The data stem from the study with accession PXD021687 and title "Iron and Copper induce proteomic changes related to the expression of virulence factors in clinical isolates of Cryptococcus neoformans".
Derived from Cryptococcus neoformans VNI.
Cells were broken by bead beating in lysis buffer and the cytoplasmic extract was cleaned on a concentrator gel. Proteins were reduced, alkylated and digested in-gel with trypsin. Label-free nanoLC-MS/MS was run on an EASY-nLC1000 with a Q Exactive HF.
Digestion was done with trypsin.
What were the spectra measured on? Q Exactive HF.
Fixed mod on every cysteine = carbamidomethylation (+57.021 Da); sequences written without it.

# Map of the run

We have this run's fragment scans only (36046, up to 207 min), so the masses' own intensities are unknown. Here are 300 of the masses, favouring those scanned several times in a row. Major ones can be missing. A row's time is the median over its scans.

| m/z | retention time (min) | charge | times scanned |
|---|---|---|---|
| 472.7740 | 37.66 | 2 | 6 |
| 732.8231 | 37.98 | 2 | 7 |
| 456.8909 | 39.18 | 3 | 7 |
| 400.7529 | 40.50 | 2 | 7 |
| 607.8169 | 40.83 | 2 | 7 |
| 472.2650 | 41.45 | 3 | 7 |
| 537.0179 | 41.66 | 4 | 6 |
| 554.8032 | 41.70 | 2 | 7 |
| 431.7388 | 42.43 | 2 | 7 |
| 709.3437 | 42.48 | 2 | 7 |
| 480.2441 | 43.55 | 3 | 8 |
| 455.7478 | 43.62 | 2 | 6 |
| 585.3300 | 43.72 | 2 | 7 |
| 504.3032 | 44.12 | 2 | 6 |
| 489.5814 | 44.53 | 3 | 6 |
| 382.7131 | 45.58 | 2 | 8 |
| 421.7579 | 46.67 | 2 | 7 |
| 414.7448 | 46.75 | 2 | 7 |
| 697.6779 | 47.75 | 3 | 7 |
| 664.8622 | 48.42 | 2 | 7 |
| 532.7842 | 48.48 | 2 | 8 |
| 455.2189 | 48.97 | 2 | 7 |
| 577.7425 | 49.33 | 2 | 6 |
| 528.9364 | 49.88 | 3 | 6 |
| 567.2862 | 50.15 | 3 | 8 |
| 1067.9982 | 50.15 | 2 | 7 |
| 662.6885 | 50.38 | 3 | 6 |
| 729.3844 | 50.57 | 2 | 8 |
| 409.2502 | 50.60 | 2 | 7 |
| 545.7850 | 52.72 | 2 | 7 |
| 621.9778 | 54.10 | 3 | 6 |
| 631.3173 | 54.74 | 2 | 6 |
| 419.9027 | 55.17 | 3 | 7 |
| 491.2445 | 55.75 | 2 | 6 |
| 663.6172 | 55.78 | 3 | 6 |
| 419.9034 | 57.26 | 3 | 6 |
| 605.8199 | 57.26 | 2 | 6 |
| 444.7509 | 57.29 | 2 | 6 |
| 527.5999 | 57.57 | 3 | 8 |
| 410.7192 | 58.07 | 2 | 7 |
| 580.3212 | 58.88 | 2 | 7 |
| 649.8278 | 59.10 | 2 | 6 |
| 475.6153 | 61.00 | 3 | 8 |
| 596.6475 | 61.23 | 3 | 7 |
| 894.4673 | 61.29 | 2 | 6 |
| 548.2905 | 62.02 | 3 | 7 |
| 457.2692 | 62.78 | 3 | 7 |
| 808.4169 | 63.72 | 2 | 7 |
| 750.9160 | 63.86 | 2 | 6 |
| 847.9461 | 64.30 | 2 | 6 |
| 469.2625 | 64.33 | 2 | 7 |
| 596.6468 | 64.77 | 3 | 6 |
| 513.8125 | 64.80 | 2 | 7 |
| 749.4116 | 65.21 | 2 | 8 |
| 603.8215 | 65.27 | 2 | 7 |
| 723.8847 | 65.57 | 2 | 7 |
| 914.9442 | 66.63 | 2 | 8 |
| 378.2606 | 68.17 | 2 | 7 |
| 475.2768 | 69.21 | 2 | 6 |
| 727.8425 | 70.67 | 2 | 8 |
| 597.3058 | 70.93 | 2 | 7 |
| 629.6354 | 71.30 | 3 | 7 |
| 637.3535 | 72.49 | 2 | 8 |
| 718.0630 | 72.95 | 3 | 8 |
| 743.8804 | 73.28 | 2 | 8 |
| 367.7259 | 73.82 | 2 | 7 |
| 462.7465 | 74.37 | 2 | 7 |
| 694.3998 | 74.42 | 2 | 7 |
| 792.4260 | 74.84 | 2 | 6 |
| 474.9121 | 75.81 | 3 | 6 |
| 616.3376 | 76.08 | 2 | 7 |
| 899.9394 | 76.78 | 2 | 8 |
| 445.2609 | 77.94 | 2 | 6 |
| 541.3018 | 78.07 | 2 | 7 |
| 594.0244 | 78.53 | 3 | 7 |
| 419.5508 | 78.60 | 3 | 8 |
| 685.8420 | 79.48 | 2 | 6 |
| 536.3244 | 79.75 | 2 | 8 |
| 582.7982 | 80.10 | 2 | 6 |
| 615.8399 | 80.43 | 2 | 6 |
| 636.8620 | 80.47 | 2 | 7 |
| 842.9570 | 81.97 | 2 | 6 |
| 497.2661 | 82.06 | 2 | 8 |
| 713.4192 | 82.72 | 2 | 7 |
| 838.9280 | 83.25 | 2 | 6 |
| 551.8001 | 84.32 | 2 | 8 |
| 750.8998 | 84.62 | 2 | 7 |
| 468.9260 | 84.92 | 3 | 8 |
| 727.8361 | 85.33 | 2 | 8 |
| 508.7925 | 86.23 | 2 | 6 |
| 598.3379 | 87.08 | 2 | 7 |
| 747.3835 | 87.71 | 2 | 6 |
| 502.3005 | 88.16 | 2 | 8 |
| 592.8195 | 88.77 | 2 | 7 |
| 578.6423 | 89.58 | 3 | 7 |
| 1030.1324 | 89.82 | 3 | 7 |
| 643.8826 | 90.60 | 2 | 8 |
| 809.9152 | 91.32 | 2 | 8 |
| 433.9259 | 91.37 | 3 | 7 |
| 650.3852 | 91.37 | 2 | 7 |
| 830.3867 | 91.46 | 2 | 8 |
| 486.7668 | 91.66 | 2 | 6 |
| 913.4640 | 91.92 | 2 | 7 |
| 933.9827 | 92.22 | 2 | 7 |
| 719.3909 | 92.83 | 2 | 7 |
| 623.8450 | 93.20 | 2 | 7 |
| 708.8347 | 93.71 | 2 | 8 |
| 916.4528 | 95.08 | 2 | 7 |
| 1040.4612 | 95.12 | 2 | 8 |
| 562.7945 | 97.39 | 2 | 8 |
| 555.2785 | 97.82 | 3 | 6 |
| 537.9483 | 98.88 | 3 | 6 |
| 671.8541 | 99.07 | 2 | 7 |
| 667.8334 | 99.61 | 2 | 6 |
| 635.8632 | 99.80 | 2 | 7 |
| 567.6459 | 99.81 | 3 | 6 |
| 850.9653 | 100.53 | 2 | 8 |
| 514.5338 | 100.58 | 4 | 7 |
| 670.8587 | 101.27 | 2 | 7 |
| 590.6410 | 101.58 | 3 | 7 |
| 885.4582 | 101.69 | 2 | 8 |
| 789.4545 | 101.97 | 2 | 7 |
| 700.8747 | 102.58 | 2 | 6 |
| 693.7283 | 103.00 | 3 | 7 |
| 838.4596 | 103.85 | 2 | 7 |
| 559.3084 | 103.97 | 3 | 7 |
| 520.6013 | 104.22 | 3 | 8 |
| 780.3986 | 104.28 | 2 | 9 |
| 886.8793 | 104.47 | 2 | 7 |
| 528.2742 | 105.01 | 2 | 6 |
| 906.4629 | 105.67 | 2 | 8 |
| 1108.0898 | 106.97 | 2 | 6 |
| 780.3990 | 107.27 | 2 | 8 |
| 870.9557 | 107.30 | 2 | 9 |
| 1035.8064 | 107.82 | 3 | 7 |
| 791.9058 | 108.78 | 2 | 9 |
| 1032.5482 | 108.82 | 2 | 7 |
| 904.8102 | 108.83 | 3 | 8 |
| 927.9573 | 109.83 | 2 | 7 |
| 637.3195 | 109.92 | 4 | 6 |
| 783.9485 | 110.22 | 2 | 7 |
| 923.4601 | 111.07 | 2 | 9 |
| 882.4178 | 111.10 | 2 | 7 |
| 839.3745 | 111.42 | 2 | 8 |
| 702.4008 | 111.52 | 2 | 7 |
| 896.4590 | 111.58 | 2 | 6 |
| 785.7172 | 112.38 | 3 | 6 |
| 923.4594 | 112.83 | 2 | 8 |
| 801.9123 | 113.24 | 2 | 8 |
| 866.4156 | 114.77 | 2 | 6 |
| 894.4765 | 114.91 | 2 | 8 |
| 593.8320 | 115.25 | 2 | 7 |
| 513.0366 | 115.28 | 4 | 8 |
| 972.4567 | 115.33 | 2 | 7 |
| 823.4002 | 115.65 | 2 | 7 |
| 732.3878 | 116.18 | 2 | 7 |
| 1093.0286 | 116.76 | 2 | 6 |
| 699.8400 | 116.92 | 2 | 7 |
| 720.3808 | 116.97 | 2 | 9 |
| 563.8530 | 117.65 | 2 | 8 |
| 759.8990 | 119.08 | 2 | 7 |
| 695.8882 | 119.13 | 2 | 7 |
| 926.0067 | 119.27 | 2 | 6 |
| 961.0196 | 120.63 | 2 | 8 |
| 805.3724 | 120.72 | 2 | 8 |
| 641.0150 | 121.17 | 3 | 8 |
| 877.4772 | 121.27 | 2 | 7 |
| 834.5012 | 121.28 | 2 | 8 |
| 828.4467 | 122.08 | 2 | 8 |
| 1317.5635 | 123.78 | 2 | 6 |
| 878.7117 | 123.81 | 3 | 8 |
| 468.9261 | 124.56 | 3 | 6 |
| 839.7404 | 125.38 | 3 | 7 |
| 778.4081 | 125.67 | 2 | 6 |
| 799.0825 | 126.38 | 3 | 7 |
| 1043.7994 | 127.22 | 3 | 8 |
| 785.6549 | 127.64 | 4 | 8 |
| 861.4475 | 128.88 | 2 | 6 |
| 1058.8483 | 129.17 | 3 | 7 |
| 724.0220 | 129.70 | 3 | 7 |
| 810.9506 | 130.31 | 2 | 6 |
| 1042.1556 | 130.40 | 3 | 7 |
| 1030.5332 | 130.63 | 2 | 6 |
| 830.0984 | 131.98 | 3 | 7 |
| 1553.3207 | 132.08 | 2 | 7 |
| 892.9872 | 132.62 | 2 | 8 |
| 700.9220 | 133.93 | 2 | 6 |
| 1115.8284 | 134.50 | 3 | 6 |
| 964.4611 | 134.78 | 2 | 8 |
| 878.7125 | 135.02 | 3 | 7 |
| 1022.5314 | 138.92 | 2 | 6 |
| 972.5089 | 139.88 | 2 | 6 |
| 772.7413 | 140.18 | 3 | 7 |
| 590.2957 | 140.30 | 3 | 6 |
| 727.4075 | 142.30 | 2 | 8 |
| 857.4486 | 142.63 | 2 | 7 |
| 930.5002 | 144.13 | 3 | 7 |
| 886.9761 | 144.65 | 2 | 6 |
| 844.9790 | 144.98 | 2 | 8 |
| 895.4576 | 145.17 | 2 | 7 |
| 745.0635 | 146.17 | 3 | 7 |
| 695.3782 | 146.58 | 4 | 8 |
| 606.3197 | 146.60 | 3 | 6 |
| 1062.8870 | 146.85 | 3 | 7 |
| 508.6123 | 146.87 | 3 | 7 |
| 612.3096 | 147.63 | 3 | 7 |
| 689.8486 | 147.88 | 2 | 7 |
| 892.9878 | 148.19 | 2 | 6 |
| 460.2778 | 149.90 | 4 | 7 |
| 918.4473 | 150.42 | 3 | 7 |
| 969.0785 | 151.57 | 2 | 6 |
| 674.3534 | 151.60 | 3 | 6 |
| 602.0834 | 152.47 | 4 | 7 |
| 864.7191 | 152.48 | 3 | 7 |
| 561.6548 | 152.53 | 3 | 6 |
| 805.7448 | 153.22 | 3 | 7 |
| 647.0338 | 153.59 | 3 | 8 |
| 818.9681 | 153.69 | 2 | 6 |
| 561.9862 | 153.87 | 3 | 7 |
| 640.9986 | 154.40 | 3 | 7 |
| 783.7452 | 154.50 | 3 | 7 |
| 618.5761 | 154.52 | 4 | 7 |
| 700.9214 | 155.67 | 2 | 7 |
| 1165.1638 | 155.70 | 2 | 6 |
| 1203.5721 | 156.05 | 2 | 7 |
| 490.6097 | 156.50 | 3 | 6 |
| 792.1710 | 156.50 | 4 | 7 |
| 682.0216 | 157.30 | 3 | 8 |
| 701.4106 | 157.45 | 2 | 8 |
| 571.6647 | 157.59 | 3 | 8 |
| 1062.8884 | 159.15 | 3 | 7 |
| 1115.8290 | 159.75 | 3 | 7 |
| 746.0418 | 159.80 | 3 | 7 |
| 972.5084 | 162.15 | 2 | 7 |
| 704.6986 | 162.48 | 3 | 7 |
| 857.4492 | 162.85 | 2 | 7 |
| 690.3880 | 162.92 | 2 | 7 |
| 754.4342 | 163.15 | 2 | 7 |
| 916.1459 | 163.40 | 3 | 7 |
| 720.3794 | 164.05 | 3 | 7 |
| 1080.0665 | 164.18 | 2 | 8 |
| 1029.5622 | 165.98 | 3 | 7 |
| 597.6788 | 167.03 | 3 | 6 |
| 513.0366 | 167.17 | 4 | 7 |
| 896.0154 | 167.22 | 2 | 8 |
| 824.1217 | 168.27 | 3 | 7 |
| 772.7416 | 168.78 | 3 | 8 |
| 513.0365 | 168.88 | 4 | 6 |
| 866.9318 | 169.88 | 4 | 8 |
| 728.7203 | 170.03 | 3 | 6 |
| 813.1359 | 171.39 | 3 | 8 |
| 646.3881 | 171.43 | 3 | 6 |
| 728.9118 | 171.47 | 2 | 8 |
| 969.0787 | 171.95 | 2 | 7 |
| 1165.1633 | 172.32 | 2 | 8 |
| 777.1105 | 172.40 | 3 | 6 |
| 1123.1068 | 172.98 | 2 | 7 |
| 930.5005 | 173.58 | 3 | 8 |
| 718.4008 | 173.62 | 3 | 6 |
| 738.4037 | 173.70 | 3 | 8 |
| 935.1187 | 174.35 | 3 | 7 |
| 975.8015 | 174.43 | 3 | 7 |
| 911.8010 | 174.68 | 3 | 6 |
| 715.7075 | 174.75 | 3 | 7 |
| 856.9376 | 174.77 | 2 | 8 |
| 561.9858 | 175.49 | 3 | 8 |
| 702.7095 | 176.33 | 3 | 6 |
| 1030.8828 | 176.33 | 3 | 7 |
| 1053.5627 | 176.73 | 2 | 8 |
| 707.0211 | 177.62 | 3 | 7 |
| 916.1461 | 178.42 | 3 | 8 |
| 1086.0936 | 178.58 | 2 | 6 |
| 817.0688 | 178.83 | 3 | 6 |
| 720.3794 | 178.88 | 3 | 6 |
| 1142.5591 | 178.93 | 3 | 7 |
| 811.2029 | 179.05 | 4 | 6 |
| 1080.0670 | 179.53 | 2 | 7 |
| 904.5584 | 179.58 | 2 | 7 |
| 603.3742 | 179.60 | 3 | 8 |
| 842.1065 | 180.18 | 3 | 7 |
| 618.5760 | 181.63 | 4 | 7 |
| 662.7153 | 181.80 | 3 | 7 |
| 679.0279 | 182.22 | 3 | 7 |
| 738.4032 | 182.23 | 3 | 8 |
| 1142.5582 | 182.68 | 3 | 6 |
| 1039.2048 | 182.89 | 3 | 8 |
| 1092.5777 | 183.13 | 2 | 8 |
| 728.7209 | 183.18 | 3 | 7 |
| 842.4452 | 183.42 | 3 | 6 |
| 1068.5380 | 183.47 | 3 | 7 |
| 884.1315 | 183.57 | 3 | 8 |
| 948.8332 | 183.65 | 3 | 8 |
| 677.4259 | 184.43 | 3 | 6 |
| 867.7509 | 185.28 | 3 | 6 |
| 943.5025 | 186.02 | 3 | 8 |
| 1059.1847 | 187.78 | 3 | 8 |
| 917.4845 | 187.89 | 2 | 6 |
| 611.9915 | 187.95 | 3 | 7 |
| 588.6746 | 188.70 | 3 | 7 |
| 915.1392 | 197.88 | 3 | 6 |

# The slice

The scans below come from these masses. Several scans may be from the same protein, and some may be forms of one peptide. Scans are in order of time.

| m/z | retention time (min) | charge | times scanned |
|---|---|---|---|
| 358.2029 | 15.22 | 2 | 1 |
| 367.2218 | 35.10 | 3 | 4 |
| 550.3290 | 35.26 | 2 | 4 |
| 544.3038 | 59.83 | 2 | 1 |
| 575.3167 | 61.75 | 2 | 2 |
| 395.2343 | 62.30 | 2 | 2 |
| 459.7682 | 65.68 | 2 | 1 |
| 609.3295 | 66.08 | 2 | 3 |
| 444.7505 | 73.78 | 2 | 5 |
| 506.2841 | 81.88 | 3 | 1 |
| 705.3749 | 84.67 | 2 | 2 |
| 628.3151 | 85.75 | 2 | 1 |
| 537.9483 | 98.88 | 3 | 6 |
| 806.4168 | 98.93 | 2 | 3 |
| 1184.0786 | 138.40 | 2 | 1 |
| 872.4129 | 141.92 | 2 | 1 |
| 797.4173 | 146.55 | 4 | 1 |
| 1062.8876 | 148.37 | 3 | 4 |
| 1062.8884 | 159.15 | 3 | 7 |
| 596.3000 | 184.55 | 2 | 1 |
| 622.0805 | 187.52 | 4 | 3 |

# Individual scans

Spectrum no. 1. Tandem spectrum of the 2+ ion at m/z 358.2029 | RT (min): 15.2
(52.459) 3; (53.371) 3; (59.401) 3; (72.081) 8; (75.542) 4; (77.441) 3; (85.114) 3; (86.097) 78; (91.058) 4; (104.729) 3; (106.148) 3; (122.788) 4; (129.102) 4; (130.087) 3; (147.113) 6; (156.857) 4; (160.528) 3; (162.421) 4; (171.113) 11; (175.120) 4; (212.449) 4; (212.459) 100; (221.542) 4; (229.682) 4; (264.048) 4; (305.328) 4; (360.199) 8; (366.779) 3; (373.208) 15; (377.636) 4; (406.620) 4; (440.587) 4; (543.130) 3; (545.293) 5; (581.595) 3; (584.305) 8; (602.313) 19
Putative peptide: LGTAPEK (0.95)
Explained peaks: 86.097 [immonium L/I] | 129.102 [y1-H2O] | 130.087 [y1-NH3] | 147.113 [y1] | 171.113 [b2] | 373.208 [y3] | 545.293 [y5] | 584.305 [y6-H2O] | 602.313 [y6]

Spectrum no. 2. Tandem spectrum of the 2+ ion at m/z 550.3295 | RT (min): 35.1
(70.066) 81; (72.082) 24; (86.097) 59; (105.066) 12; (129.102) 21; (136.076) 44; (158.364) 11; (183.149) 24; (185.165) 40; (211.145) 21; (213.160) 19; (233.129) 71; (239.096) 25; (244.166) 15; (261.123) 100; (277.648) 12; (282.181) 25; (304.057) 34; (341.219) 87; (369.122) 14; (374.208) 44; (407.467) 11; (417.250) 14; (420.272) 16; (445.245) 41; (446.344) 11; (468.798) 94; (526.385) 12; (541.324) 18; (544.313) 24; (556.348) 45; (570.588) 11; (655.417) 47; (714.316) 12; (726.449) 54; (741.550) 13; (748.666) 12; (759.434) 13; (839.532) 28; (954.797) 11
Putative peptide: YPLAVSKPPK (0.99)
Explained peaks: 70.066 [immonium P] | 72.082 [immonium V] | 86.097 [immonium L/I] | 129.102 [y1-H2O] | 136.076 [immonium Y] | 183.149 [internal PL-CO] | 211.145 [internal PL] | 233.129 [a2] | 244.166 [y2] | 261.123 [b2] | 282.181 [internal PLA] | 341.219 [y3] | 374.208 [b3] | 417.250 [a4] | 420.272 [y8++] | 445.245 [b4] | 468.798 [y9++] | 541.324 [prec-H2O++] | 544.313 [b5] | 556.348 [y5] | 655.417 [y6] | 726.449 [y7] | 759.434 [b7] | 839.532 [y8]

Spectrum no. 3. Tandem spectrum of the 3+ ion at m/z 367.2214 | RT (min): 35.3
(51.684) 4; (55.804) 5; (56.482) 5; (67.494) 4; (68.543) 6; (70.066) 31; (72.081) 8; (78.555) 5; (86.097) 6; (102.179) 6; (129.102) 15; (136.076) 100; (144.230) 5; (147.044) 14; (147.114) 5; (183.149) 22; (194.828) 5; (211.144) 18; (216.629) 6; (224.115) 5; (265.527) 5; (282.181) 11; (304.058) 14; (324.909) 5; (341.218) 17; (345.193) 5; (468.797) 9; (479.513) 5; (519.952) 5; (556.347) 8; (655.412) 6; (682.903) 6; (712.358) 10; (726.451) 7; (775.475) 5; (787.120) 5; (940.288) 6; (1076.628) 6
Same neutral mass as scan 2, in a different charge state and at about the same time. Recurring here: that scan's y3, y5, y6, y7 and y9++.
Putative peptide: YPLAVSKPPK (0.99)
Explained peaks: 70.066 [immonium P] | 72.081 [immonium V] | 86.097 [immonium L/I] | 129.102 [y1-H2O] | 136.076 [immonium Y] | 147.114 [y1] | 183.149 [internal PL-CO] | 211.144 [internal PL] | 282.181 [internal PLA] | 341.218 [y3] | 468.797 [y9++] | 556.347 [y5] | 655.412 [y6] | 726.451 [y7]

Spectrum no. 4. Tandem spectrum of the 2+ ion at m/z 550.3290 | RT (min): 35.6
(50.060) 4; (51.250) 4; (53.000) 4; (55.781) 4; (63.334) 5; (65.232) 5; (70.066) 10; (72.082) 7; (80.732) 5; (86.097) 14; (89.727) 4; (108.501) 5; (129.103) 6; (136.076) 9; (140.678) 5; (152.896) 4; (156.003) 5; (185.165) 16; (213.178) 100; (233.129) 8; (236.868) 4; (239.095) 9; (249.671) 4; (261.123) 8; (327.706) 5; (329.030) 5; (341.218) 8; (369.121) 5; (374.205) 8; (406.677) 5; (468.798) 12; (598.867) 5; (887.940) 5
Same precursor as scan 2 and at about the same time. Recurring here: that scan's b2, b3, y3 and y9++.
Putative peptide: YPLAVSKPPK (0.90)
Explained peaks: 70.066 [immonium P] | 72.082 [immonium V] | 86.097 [immonium L/I] | 129.103 [y1-H2O] | 136.076 [immonium Y] | 233.129 [a2] | 261.123 [b2] | 341.218 [y3] | 374.205 [b3] | 468.798 [y9++]

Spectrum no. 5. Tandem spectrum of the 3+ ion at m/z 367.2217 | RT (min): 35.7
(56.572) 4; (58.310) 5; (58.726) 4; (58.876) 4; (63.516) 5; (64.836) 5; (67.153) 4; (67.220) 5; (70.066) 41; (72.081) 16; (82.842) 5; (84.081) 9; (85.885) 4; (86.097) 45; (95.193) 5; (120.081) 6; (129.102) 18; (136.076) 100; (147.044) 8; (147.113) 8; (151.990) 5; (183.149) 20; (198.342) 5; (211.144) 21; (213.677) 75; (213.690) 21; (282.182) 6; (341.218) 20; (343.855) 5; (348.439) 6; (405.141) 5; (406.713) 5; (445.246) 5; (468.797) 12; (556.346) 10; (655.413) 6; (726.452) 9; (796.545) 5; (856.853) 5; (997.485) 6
Same precursor as scan 3 and at about the same time. Shared peaks include that scan's y1, y3, y5, y6, y7 and y9++.
Putative peptide: YPLAVSKPPK (0.99)
Explained peaks: 70.066 [immonium P] | 72.081 [immonium V] | 84.081 [immonium K-NH3] | 86.097 [immonium L/I] | 129.102 [y1-H2O] | 136.076 [immonium Y] | 147.113 [y1] | 183.149 [internal PL-CO] | 211.144 [internal PL] | 282.182 [internal PLA] | 341.218 [y3] | 445.246 [b4] | 468.797 [y9++] | 556.346 [y5] | 655.413 [y6] | 726.452 [y7]

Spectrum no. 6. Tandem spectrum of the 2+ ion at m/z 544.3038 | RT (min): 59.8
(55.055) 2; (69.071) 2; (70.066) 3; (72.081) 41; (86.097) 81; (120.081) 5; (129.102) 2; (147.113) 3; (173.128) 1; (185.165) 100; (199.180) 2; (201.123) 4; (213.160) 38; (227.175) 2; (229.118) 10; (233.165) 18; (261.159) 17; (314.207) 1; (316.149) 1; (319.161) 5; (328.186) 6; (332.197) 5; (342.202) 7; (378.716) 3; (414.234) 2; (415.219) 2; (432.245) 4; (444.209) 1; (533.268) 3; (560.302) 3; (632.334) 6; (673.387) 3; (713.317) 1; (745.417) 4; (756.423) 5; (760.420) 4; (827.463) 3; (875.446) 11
Putative peptide: VIDSLQLGDK (0.99)
Explained peaks: 72.081 [immonium V] | 86.097 [immonium L/I] | 129.102 [y1-H2O] | 147.113 [y1] | 173.128 [internal SL-CO] | 185.165 [a2] | 201.123 [internal SL] | 213.160 [b2] | 229.118 [internal ID] | 316.149 [internal IDS] | 319.161 [y3] | 328.186 [b3] | 414.234 [y4-H2O] | 415.219 [b4] | 432.245 [y4] | 444.209 [internal DSLQ] | 560.302 [y5] | 673.387 [y6] | 760.420 [y7] | 875.446 [y8]

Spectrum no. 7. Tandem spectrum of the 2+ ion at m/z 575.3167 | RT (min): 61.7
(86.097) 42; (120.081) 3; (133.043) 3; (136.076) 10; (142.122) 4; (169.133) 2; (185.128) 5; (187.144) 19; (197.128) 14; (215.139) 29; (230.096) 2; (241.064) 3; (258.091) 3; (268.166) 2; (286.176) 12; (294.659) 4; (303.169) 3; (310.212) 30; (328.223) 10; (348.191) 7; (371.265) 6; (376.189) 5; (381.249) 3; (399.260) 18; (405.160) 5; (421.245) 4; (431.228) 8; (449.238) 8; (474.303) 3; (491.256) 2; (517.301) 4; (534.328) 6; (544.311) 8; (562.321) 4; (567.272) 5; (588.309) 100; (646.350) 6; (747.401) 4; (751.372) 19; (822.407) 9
Putative peptide: LTLAYPASTGR (0.99)
Explained peaks: 86.097 [immonium L/I] | 136.076 [immonium Y] | 185.128 [internal LA] | 187.144 [a2] | 197.128 [b2-H2O] | 215.139 [b2] | 268.166 [internal TLA-H2O] | 286.176 [internal TLA] | 294.659 [y6++] | 310.212 [b3-H2O] | 328.223 [b3] | 348.191 [internal LAY] | 371.265 [a4] | 376.189 [y7++] | 381.249 [b4-H2O] | 399.260 [b4] | 449.238 [internal TLAY] | 491.256 [y5] | 534.328 [a5] | 544.311 [b5-H2O] | 562.321 [b5] | 588.309 [y6] | 751.372 [y7] | 822.407 [y8]
Probable second peptide in the scan: CPFTGDVSIR [z=2] - 258.091 [b2] | 405.160 [b3] | 474.303 [y4] | 646.350 [y6] | 747.401 [y7]

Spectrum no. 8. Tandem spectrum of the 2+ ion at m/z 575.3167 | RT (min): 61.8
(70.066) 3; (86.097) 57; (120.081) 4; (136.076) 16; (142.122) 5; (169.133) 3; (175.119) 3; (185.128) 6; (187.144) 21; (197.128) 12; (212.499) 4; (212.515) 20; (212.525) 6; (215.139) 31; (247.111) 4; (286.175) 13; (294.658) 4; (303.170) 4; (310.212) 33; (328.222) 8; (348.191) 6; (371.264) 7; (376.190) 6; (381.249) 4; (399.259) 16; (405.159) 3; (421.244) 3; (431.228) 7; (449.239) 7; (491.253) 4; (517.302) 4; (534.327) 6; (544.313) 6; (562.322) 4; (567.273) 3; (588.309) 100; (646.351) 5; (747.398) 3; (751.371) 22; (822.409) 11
The same precursor as scan 7 and at about the same time. Recurring here: scan 7's b4, b5, y5, y6, y6++, y7, y7++ and y8.
Putative peptide: LTLAYPASTGR (0.99)
Explained peaks: 70.066 [immonium P] | 86.097 [immonium L/I] | 136.076 [immonium Y] | 175.119 [y1] | 185.128 [internal LA] | 187.144 [a2] | 197.128 [b2-H2O] | 215.139 [b2] | 286.175 [internal TLA] | 294.658 [y6++] | 310.212 [b3-H2O] | 328.222 [b3] | 348.191 [internal LAY] | 371.264 [a4] | 376.190 [y7++] | 381.249 [b4-H2O] | 399.259 [b4] | 449.239 [internal TLAY] | 491.253 [y5] | 534.327 [a5] | 544.313 [b5-H2O] | 562.322 [b5] | 588.309 [y6] | 751.371 [y7] | 822.409 [y8]

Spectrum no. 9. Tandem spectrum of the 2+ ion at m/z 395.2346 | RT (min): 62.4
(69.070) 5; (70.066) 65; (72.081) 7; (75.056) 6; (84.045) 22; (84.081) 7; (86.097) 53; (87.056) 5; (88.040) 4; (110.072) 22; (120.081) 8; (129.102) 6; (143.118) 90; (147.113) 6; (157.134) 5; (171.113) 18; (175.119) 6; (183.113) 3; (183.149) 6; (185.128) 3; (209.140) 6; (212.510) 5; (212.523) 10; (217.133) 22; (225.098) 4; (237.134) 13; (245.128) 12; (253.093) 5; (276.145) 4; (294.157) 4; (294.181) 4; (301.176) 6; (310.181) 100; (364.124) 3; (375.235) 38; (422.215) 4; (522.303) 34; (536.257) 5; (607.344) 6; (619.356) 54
Putative peptide: GIPFTVR (0.45) / none of these (0.55)
Explained peaks: 70.066 [immonium P] | 72.081 [immonium V] | 86.097 [immonium L/I] | 120.081 [immonium F] | 143.118 [a2] | 171.113 [b2] | 175.119 [y1] | 217.133 [internal PF-CO] | 245.128 [internal PF] | 301.176 [y5-H2O++] | 310.181 [y5++] | 375.235 [y3] | 522.303 [y4] | 619.356 [y5]

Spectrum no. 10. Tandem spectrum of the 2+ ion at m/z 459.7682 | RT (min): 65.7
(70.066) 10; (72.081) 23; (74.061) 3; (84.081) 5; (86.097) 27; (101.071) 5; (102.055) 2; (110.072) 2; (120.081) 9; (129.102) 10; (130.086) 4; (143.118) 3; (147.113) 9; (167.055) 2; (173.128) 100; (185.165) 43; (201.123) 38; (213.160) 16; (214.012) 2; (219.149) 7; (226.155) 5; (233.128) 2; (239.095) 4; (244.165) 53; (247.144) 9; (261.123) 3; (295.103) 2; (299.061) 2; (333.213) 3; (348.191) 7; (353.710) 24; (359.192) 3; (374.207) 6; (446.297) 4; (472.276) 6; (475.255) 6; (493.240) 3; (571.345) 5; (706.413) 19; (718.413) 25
Putative peptide: TVFVIDPK (0.99)
Explained peaks: 70.066 [immonium P] | 72.081 [immonium V] | 74.061 [a1] | 84.081 [immonium K-NH3] | 86.097 [immonium L/I] | 120.081 [immonium F] | 129.102 [y1-H2O] | 130.086 [y1-NH3] | 147.113 [y1] | 173.128 [a2] | 185.165 [internal VI-CO] | 201.123 [b2] | 213.160 [internal VI] | 219.149 [internal VF-CO] | 226.155 [y2-H2O] | 244.165 [y2] | 247.144 [internal VF] | 348.191 [b3] | 359.192 [y3] | 472.276 [y4] | 475.255 [internal FVID] | 571.345 [y5] | 718.413 [y6]

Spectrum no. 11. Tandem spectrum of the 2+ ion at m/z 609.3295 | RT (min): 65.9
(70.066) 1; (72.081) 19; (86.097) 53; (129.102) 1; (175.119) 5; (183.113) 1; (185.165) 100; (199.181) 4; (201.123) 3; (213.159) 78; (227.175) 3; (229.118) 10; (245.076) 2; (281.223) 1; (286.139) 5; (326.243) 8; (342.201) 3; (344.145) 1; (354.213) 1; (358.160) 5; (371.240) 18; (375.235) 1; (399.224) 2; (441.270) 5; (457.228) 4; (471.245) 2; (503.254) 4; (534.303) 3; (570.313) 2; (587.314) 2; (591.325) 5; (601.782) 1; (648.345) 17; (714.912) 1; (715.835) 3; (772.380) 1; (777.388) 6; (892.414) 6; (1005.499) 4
Putative peptide: VILDEGGYPVR (0.99)
Explained peaks: 70.066 [immonium P] | 72.081 [immonium V] | 86.097 [immonium L/I] | 175.119 [y1] | 185.165 [a2] | 199.181 [internal IL-CO] | 201.123 [internal LD-CO] | 213.159 [b2] | 227.175 [internal IL] | 229.118 [internal LD] | 245.076 [internal DE] | 326.243 [b3] | 342.201 [internal ILD] | 354.213 [y3-NH3] | 358.160 [internal LDE] | 371.240 [y3] | 441.270 [b4] | 471.245 [internal ILDE] | 503.254 [y9++] | 534.303 [y4] | 570.313 [b5] | 591.325 [y5] | 648.345 [y6] | 777.388 [y7] | 892.414 [y8] | 1005.499 [y9]
Probable second peptide in the scan: GDIIIDGGNSHYPDSIR [z=3] - 286.139 [b3] | 375.235 [y3] | 399.224 [b4] | 587.314 [y5]

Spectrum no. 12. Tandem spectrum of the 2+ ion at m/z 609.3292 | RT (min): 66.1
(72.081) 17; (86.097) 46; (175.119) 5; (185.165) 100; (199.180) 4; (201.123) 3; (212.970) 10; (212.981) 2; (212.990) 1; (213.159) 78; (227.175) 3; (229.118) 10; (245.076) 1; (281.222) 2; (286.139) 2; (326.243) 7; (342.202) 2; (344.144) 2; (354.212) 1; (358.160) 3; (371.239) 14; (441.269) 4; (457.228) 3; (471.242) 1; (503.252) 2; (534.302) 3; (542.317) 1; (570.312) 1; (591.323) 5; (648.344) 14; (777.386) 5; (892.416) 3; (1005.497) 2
The same precursor as scan 11 and at about the same time. Shared peaks include that scan's y3, y4, y5, y6, y7, y8, y9 and y9++.
Putative peptide: VILDEGGYPVR (0.99)
Explained peaks: 72.081 [immonium V] | 86.097 [immonium L/I] | 175.119 [y1] | 185.165 [a2] | 199.180 [internal IL-CO] | 201.123 [internal LD-CO] | 213.159 [b2] | 227.175 [internal IL] | 229.118 [internal LD] | 245.076 [internal DE] | 326.243 [b3] | 342.202 [internal ILD] | 354.212 [y3-NH3] | 358.160 [internal LDE] | 371.239 [y3] | 441.269 [b4] | 471.242 [internal ILDE] | 503.252 [y9++] | 534.302 [y4] | 542.317 [a5] | 570.312 [b5] | 591.323 [y5] | 648.344 [y6] | 777.386 [y7] | 892.416 [y8] | 1005.497 [y9]

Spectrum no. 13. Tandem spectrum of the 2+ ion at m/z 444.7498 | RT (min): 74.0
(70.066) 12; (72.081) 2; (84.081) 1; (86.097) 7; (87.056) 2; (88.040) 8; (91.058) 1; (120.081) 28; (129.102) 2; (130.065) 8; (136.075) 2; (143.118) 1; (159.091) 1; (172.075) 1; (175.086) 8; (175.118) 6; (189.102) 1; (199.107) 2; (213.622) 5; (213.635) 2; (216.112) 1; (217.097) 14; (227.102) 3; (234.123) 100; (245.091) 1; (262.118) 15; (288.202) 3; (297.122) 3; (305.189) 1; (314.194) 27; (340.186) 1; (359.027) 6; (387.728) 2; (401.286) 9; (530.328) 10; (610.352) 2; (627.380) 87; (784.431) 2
Putative peptide: NFPEILR (0.99)
Explained peaks: 70.066 [immonium P] | 86.097 [immonium L/I] | 87.056 [a1] | 120.081 [immonium F] | 175.118 [y1] | 199.107 [internal PE-CO] | 227.102 [internal PE] | 234.123 [a2] | 245.091 [b2-NH3] | 262.118 [b2] | 288.202 [y2] | 305.189 [y5-H2O++] | 314.194 [y5++] | 340.186 [internal PEI] | 387.728 [y6++] | 401.286 [y3] | 530.328 [y4] | 610.352 [y5-NH3] | 627.380 [y5]

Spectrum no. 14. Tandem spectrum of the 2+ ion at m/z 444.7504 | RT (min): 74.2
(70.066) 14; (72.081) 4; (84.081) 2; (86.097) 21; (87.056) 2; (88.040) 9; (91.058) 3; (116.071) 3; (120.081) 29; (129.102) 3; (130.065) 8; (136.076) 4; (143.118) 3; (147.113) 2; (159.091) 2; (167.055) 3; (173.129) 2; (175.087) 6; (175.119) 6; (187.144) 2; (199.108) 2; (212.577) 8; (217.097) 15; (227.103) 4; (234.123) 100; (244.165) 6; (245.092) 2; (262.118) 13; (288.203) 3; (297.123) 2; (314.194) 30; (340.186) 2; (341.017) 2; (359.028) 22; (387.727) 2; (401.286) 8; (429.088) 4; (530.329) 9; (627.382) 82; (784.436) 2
The same precursor as scan 13 and at about the same time. Recurring here: scan 13's b2, y1, y2, y3, y4, y5, y5++ and y6++.
Putative peptide: NFPEILR (0.99)
Explained peaks: 70.066 [immonium P] | 86.097 [immonium L/I] | 87.056 [a1] | 120.081 [immonium F] | 175.119 [y1] | 199.108 [internal PE-CO] | 227.103 [internal PE] | 234.123 [a2] | 245.092 [b2-NH3] | 262.118 [b2] | 288.203 [y2] | 314.194 [y5++] | 340.186 [internal PEI] | 387.727 [y6++] | 401.286 [y3] | 530.329 [y4] | 627.382 [y5]

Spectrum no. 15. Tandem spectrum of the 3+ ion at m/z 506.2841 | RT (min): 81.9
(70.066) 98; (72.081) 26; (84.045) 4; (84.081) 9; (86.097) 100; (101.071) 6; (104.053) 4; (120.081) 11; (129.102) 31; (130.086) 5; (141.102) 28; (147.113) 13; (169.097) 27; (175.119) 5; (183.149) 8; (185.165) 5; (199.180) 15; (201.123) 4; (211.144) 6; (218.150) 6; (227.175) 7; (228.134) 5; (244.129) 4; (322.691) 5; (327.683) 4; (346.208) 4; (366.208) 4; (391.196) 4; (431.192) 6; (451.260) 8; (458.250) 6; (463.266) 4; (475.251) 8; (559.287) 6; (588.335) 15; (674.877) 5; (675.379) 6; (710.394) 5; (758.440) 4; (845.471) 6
Putative peptide: PAFDKISGIIEQAK (0.90)
Explained peaks: 70.066 [immonium P] | 84.045 [immonium E-H2O] | 84.081 [immonium K-NH3] | 86.097 [immonium L/I] | 101.071 [immonium Q] | 120.081 [immonium F] | 129.102 [y1-H2O] | 130.086 [y1-NH3] | 141.102 [a2] | 147.113 [y1] | 169.097 [b2] | 199.180 [internal II-CO] | 201.123 [y2-NH3] | 218.150 [y2] | 227.175 [internal II] | 244.129 [internal DK] | 327.683 [b6-H2O++] | 346.208 [y3] | 391.196 [internal FDK] | 431.192 [b4] | 475.251 [y4] | 559.287 [b5] | 588.335 [y5] | 674.877 [y12++] | 675.379 [y12++ iso1] | 710.394 [y13++] | 758.440 [y7] | 845.471 [y8]

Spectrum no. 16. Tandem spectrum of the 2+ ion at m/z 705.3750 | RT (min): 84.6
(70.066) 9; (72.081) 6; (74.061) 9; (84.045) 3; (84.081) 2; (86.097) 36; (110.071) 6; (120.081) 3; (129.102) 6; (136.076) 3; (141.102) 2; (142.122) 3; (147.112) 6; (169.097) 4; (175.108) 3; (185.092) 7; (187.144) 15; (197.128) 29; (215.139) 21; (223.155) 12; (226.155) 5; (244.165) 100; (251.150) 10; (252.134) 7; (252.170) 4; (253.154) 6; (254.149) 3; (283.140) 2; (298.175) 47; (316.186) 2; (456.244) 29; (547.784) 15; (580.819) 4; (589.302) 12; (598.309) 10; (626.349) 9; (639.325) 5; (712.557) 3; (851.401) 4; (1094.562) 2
Putative peptide: ITTPANWGIPDPK (0.99)
Explained peaks: 70.066 [immonium P] | 74.061 [immonium T] | 84.081 [immonium K-NH3] | 86.097 [immonium L/I] | 129.102 [y1-H2O] | 141.102 [internal PA-CO] | 147.112 [y1] | 169.097 [internal PA] | 187.144 [a2] | 197.128 [b2-H2O] | 215.139 [b2] | 226.155 [y2-H2O] | 244.165 [y2] | 283.140 [internal PAN] | 298.175 [b3-H2O] | 316.186 [b3] | 456.244 [y4] | 547.784 [y10++] | 589.302 [y11-H2O++] | 626.349 [y6] | 639.325 [internal PANWGI] | 1094.562 [y10]

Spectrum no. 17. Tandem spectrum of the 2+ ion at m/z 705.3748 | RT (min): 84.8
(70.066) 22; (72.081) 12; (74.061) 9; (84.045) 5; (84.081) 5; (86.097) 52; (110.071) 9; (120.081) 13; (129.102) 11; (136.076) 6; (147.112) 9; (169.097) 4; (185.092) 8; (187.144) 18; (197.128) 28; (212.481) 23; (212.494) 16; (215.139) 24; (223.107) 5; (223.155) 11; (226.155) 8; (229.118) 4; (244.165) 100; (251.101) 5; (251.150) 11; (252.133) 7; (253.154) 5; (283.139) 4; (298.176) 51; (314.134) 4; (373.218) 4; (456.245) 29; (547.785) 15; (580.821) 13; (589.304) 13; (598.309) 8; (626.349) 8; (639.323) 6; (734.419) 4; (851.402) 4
The same precursor as scan 16 and at about the same time. Recurring here: that scan's b2, y1, y2, y4, y6 and y10++.
Putative peptide: ITTPANWGIPDPK (0.99)
Explained peaks: 70.066 [immonium P] | 74.061 [immonium T] | 84.081 [immonium K-NH3] | 86.097 [immonium L/I] | 129.102 [y1-H2O] | 147.112 [y1] | 169.097 [internal PA] | 187.144 [a2] | 197.128 [b2-H2O] | 215.139 [b2] | 226.155 [y2-H2O] | 244.165 [y2] | 283.139 [internal PAN] | 298.176 [b3-H2O] | 456.245 [y4] | 547.785 [y10++] | 589.304 [y11-H2O++] | 626.349 [y6] | 639.323 [internal PANWGI]

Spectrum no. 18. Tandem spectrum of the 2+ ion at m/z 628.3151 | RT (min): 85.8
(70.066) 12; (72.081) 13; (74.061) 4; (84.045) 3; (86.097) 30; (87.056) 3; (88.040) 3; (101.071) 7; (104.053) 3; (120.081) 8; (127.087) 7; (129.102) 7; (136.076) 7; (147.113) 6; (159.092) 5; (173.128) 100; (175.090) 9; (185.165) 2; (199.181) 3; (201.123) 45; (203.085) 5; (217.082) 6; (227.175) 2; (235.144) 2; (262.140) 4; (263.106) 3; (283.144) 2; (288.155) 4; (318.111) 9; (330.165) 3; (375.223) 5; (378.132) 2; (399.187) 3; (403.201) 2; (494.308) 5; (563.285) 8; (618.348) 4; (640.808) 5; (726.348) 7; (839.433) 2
Putative peptide: TVSELYGMLDK (0.99)
Explained peaks: 72.081 [immonium V] | 74.061 [a1] | 84.045 [immonium E-H2O] | 86.097 [immonium L/I] | 88.040 [immonium D] | 104.053 [immonium M] | 129.102 [y1-H2O] | 136.076 [immonium Y] | 147.113 [y1] | 173.128 [a2] | 201.123 [b2] | 217.082 [internal SE] | 262.140 [y2] | 288.155 [b3] | 330.165 [internal SEL] | 375.223 [y3] | 399.187 [b4-H2O] | 563.285 [y5] | 726.348 [y6] | 839.433 [y7]

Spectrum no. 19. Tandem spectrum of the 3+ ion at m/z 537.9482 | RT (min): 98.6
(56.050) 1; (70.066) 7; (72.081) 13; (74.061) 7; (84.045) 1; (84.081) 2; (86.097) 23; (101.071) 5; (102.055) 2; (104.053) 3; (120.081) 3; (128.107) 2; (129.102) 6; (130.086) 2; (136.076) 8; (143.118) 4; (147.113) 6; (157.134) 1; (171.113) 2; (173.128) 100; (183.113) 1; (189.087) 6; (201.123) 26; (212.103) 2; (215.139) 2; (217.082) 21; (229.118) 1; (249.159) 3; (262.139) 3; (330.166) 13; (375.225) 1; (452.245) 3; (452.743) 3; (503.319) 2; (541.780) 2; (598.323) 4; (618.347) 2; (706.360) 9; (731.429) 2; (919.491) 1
Relative to scan 18, the neutral mass is about 356.21 Da heavier. Recurring here: that scan's b2, y1, y2 and y3. Shifted by that mass: that scan's y5 to 919.491 (y8 here).
Putative peptide: TVSELYGMLDKLDK (0.99)
Explained peaks: 72.081 [immonium V] | 74.061 [y1++] | 84.045 [immonium E-H2O] | 84.081 [immonium K-NH3] | 86.097 [immonium L/I] | 102.055 [immonium E] | 104.053 [immonium M] | 129.102 [y1-H2O] | 130.086 [y1-NH3] | 136.076 [immonium Y] | 147.113 [y1] | 173.128 [a2] | 183.113 [b2-H2O] | 189.087 [internal SE-CO] | 201.123 [b2] | 217.082 [internal SE] | 229.118 [internal LD] | 262.139 [y2] | 330.166 [internal SEL] | 375.225 [y3] | 503.319 [y4] | 541.780 [y9++] | 598.323 [y10++] | 618.347 [y5] | 706.360 [y12++] | 731.429 [y6] | 919.491 [y8]

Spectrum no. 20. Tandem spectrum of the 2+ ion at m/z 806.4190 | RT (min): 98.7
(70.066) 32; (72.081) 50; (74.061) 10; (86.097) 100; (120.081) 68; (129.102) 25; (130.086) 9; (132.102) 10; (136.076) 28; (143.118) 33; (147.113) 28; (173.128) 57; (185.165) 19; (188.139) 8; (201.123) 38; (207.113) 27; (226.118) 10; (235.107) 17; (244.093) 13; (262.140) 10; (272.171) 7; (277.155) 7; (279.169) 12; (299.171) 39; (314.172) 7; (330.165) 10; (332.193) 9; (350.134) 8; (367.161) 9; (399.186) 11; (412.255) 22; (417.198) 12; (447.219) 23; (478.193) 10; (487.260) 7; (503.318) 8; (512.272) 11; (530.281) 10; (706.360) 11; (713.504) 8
Same neutral mass as scan 19, in a different charge state and at about the same time. Recurring here: that scan's b2, y1, y2, y4 and y12++.
Putative peptide: TVSELYGMLDKLDK (0.90)
Explained peaks: 72.081 [immonium V] | 74.061 [a1] | 86.097 [immonium L/I] | 129.102 [y1-H2O] | 130.086 [y1-NH3] | 136.076 [immonium Y] | 147.113 [y1] | 173.128 [a2] | 201.123 [b2] | 262.140 [y2] | 277.155 [internal LY] | 330.165 [internal SEL] | 399.186 [b4-H2O] | 417.198 [b4] | 503.318 [y4] | 512.272 [b5-H2O] | 530.281 [b5] | 706.360 [y12++]

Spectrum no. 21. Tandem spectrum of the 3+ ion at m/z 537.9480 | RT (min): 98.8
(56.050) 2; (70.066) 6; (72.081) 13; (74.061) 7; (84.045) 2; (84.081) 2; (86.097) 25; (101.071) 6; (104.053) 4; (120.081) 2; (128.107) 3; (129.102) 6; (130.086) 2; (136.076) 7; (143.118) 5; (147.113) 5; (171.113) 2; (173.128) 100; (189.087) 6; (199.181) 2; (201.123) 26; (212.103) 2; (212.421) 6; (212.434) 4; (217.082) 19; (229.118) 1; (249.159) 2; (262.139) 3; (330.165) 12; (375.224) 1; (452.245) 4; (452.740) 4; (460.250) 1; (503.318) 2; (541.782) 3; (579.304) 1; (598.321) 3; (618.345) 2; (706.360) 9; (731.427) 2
The same precursor as scan 19 and at about the same time. Recurring here: that scan's y2, y3, y4, y5, y6, y9++, y10++ and y12++.
Putative peptide: TVSELYGMLDKLDK (0.99)
Explained peaks: 72.081 [immonium V] | 74.061 [y1++] | 84.045 [immonium E-H2O] | 84.081 [immonium K-NH3] | 86.097 [immonium L/I] | 104.053 [immonium M] | 129.102 [y1-H2O] | 130.086 [y1-NH3] | 136.076 [immonium Y] | 147.113 [y1] | 173.128 [a2] | 189.087 [internal SE-CO] | 201.123 [b2] | 217.082 [internal SE] | 229.118 [internal LD] | 262.139 [y2] | 330.165 [internal SEL] | 375.224 [y3] | 460.250 [y8++] | 503.318 [y4] | 541.782 [y9++] | 598.321 [y10++] | 618.345 [y5] | 706.360 [y12++] | 731.427 [y6]

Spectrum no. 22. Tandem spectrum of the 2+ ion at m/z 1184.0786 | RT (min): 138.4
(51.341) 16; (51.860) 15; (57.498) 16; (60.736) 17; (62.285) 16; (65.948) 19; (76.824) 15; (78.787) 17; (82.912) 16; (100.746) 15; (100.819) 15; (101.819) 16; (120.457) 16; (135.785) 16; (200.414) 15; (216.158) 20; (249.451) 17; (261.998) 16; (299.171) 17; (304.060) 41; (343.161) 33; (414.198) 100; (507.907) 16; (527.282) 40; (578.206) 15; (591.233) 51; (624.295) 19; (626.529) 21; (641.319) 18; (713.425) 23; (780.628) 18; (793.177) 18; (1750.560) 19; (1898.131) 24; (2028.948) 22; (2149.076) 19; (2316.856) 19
Putative peptide: DINALNPDGPGLEFPIIGDEDR (0.60) / none of these (0.40)
Explained peaks: 299.171 [internal INA] | 343.161 [b3] | 414.198 [b4] | 527.282 [b5] | 591.233 [y5] | 624.295 [b6-NH3] | 641.319 [b6]

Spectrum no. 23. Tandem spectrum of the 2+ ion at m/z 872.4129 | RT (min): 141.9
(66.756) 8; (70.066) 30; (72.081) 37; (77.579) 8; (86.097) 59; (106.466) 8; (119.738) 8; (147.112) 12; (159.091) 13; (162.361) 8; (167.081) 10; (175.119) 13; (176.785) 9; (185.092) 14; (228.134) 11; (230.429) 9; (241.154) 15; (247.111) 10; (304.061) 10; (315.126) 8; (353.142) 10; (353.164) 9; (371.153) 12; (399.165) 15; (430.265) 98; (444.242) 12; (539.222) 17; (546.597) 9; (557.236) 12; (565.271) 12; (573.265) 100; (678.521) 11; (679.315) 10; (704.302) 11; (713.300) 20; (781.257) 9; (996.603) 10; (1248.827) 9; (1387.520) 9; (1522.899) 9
Putative peptide: ADPSWFTIFNFNER (0.90)
Explained peaks: 70.066 [immonium P] | 86.097 [immonium L/I] | 159.091 [immonium W] | 175.119 [y1] | 353.142 [b4-H2O] | 371.153 [b4] | 539.222 [b5-H2O] | 557.236 [b5] | 565.271 [y4] | 679.315 [y5] | 704.302 [b6]

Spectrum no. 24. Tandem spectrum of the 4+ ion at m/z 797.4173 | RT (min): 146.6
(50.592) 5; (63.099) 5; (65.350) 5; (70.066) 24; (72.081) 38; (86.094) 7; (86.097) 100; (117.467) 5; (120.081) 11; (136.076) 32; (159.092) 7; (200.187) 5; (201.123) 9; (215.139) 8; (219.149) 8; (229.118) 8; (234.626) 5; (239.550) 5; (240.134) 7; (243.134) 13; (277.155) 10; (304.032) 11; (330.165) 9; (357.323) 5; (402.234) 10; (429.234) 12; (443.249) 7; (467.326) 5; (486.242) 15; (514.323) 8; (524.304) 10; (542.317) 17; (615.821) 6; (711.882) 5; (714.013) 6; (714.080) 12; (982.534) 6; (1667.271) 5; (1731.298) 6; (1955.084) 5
Putative peptide: IESLVPGSLLYVEANIDTITSPAAADGSPGTK (0.60) / none of these (0.40)
Explained peaks: 70.066 [immonium P] | 72.081 [immonium V] | 86.097 [immonium L/I] | 136.076 [immonium Y] | 201.123 [internal SL] | 215.139 [a2] | 229.118 [internal VE] | 240.134 [internal PAA] | 243.134 [b2] | 277.155 [internal LY] | 330.165 [b3] | 402.234 [y4] | 429.234 [internal ESLV] | 443.249 [b4] | 486.242 [y11++] | 514.323 [a5] | 524.304 [b5-H2O] | 542.317 [b5]

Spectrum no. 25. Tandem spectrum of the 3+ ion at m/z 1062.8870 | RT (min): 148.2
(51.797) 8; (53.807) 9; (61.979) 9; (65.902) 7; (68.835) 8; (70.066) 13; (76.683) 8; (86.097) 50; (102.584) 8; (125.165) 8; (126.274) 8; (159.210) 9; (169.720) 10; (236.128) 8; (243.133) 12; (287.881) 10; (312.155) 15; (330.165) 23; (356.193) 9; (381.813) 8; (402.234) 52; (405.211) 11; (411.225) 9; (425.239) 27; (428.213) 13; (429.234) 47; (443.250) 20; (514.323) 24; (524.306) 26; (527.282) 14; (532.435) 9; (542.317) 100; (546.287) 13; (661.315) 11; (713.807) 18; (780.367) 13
Putative peptide: IESLVPGSLLYVEANIDTITSPAAADGSPGTK (0.60) / none of these (0.40)
Explained peaks: 70.066 [immonium P] | 86.097 [immonium L/I] | 236.128 [y5-H2O++] | 243.133 [b2] | 312.155 [b3-H2O] | 330.165 [b3] | 402.234 [y4] | 425.239 [b4-H2O] | 428.213 [internal EANI] | 429.234 [internal ESLV] | 443.250 [b4] | 514.323 [a5] | 524.306 [b5-H2O] | 542.317 [b5] | 546.287 [y6] | 661.315 [y7]

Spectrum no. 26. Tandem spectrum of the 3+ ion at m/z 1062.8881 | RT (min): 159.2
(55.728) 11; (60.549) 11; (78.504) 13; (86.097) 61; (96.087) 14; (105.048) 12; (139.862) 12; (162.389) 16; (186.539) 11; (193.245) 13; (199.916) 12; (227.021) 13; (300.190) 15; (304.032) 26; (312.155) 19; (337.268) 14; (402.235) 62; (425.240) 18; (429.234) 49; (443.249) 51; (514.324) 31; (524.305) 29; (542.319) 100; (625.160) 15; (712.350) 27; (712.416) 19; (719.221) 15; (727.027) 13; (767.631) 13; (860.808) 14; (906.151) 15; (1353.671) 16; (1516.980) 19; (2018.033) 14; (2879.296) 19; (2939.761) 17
Putative peptide: IESLVPGSLLYVEANIDTITSPAAADGSPGTK (0.60) / none of these (0.40)
Explained peaks: 86.097 [immonium L/I] | 300.190 [internal SLV] | 312.155 [b3-H2O] | 402.235 [y4] | 425.240 [b4-H2O] | 429.234 [internal ESLV] | 443.249 [b4] | 514.324 [a5] | 524.305 [b5-H2O] | 542.319 [b5]

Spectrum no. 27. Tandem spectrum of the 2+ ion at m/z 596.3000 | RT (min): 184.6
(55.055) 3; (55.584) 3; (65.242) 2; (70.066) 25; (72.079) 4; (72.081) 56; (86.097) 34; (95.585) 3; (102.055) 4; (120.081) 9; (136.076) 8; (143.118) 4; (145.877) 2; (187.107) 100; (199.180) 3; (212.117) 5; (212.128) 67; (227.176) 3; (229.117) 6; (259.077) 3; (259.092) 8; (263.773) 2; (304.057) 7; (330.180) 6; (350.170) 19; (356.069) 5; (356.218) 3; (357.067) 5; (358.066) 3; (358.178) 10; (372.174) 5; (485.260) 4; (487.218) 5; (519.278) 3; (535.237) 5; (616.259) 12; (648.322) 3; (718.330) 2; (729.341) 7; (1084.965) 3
Putative peptide: unidentified

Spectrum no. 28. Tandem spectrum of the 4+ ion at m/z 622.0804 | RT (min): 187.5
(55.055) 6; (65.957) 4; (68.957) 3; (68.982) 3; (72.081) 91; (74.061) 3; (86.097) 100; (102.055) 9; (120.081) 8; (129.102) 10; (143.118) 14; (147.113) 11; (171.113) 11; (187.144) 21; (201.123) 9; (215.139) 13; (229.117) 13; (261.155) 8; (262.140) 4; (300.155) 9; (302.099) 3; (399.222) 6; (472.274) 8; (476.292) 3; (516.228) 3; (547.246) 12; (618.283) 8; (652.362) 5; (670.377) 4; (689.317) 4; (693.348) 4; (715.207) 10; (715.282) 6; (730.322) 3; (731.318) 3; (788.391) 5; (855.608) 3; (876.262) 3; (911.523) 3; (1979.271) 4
Putative peptide: unknown

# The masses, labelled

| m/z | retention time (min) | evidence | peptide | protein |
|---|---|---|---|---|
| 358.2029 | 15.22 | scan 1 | LGTAPEK | Nucleic acid-binding protein (J9VN29) |
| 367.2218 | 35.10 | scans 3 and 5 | YPLAVSKPPK | Nucleic acid-binding protein (J9VN29) |
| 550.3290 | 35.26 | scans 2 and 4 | YPLAVSKPPK | Nucleic acid-binding protein (J9VN29) |
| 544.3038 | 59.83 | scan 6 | VIDSLQLGDK | Thiol-specific antioxidant protein 3 (J9VIY0) |
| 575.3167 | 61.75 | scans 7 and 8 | LTLAYPASTGR | Thiol-specific antioxidant protein 3 (J9VIY0) |
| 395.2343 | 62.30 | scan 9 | GIPFTVR (only a guess) | Thiol-specific antioxidant protein 3 (J9VIY0), if the peptide is right |
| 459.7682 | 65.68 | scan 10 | TVFVIDPK | Thiol-specific antioxidant protein 3 (J9VIY0) |
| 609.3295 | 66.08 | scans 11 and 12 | VILDEGGYPVR | Nucleic acid-binding protein (J9VN29) |
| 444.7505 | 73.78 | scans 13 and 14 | NFPEILR | Thiol-specific antioxidant protein 3 (J9VIY0) |
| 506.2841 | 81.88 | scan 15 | PAFDKISGIIEQAK | - |
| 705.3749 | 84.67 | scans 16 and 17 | ITTPANWGIPDPK | Thiol-specific antioxidant protein 3 (J9VIY0) |
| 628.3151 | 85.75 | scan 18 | TVSELYGMLDK | Thiol-specific antioxidant protein 3 (J9VIY0) |
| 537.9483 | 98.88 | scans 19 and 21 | TVSELYGMLDKLDK | Thiol-specific antioxidant protein 3 (J9VIY0) |
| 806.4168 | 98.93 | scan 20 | TVSELYGMLDKLDK | Thiol-specific antioxidant protein 3 (J9VIY0) |
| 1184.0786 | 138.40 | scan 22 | DINALNPDGPGLEFPIIGDEDR (uncertain) | Thiol-specific antioxidant protein 3 (J9VIY0), if the peptide is right |
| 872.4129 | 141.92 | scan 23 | ADPSWFTIFNFNER | Nucleic acid-binding protein (J9VN29) |
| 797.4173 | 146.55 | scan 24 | IESLVPGSLLYVEANIDTITSPAAADGSPGTK (uncertain) | Nucleic acid-binding protein (J9VN29), if the peptide is right |
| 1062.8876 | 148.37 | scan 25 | IESLVPGSLLYVEANIDTITSPAAADGSPGTK (uncertain) | Nucleic acid-binding protein (J9VN29), if the peptide is right |
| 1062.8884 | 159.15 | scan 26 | IESLVPGSLLYVEANIDTITSPAAADGSPGTK (uncertain) | Nucleic acid-binding protein (J9VN29), if the peptide is right |
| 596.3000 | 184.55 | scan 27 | not assigned | - |
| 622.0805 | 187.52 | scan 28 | not assigned | - |

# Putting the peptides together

- Scans 1, 2, 3, 4, 5, 11, 12 and 23: 4 peptides of Nucleic acid-binding protein (CNAG_01291, J9VN29). These scans cover residues 30-36, 48-57 and 64-88 of its 142 residues. Scans 24, 25 and 26 may belong here too.
- Scans 6, 7, 8, 10, 13, 14, 16, 17, 18, 19, 20 and 21: 7 peptides of Thiol-specific antioxidant protein 3 (CNAG_06917, J9VIY0). These scans cover residues 105-118, 132-139, 144-171 and 174-186 of its 233 residues. Scans 9 and 22 may belong here too.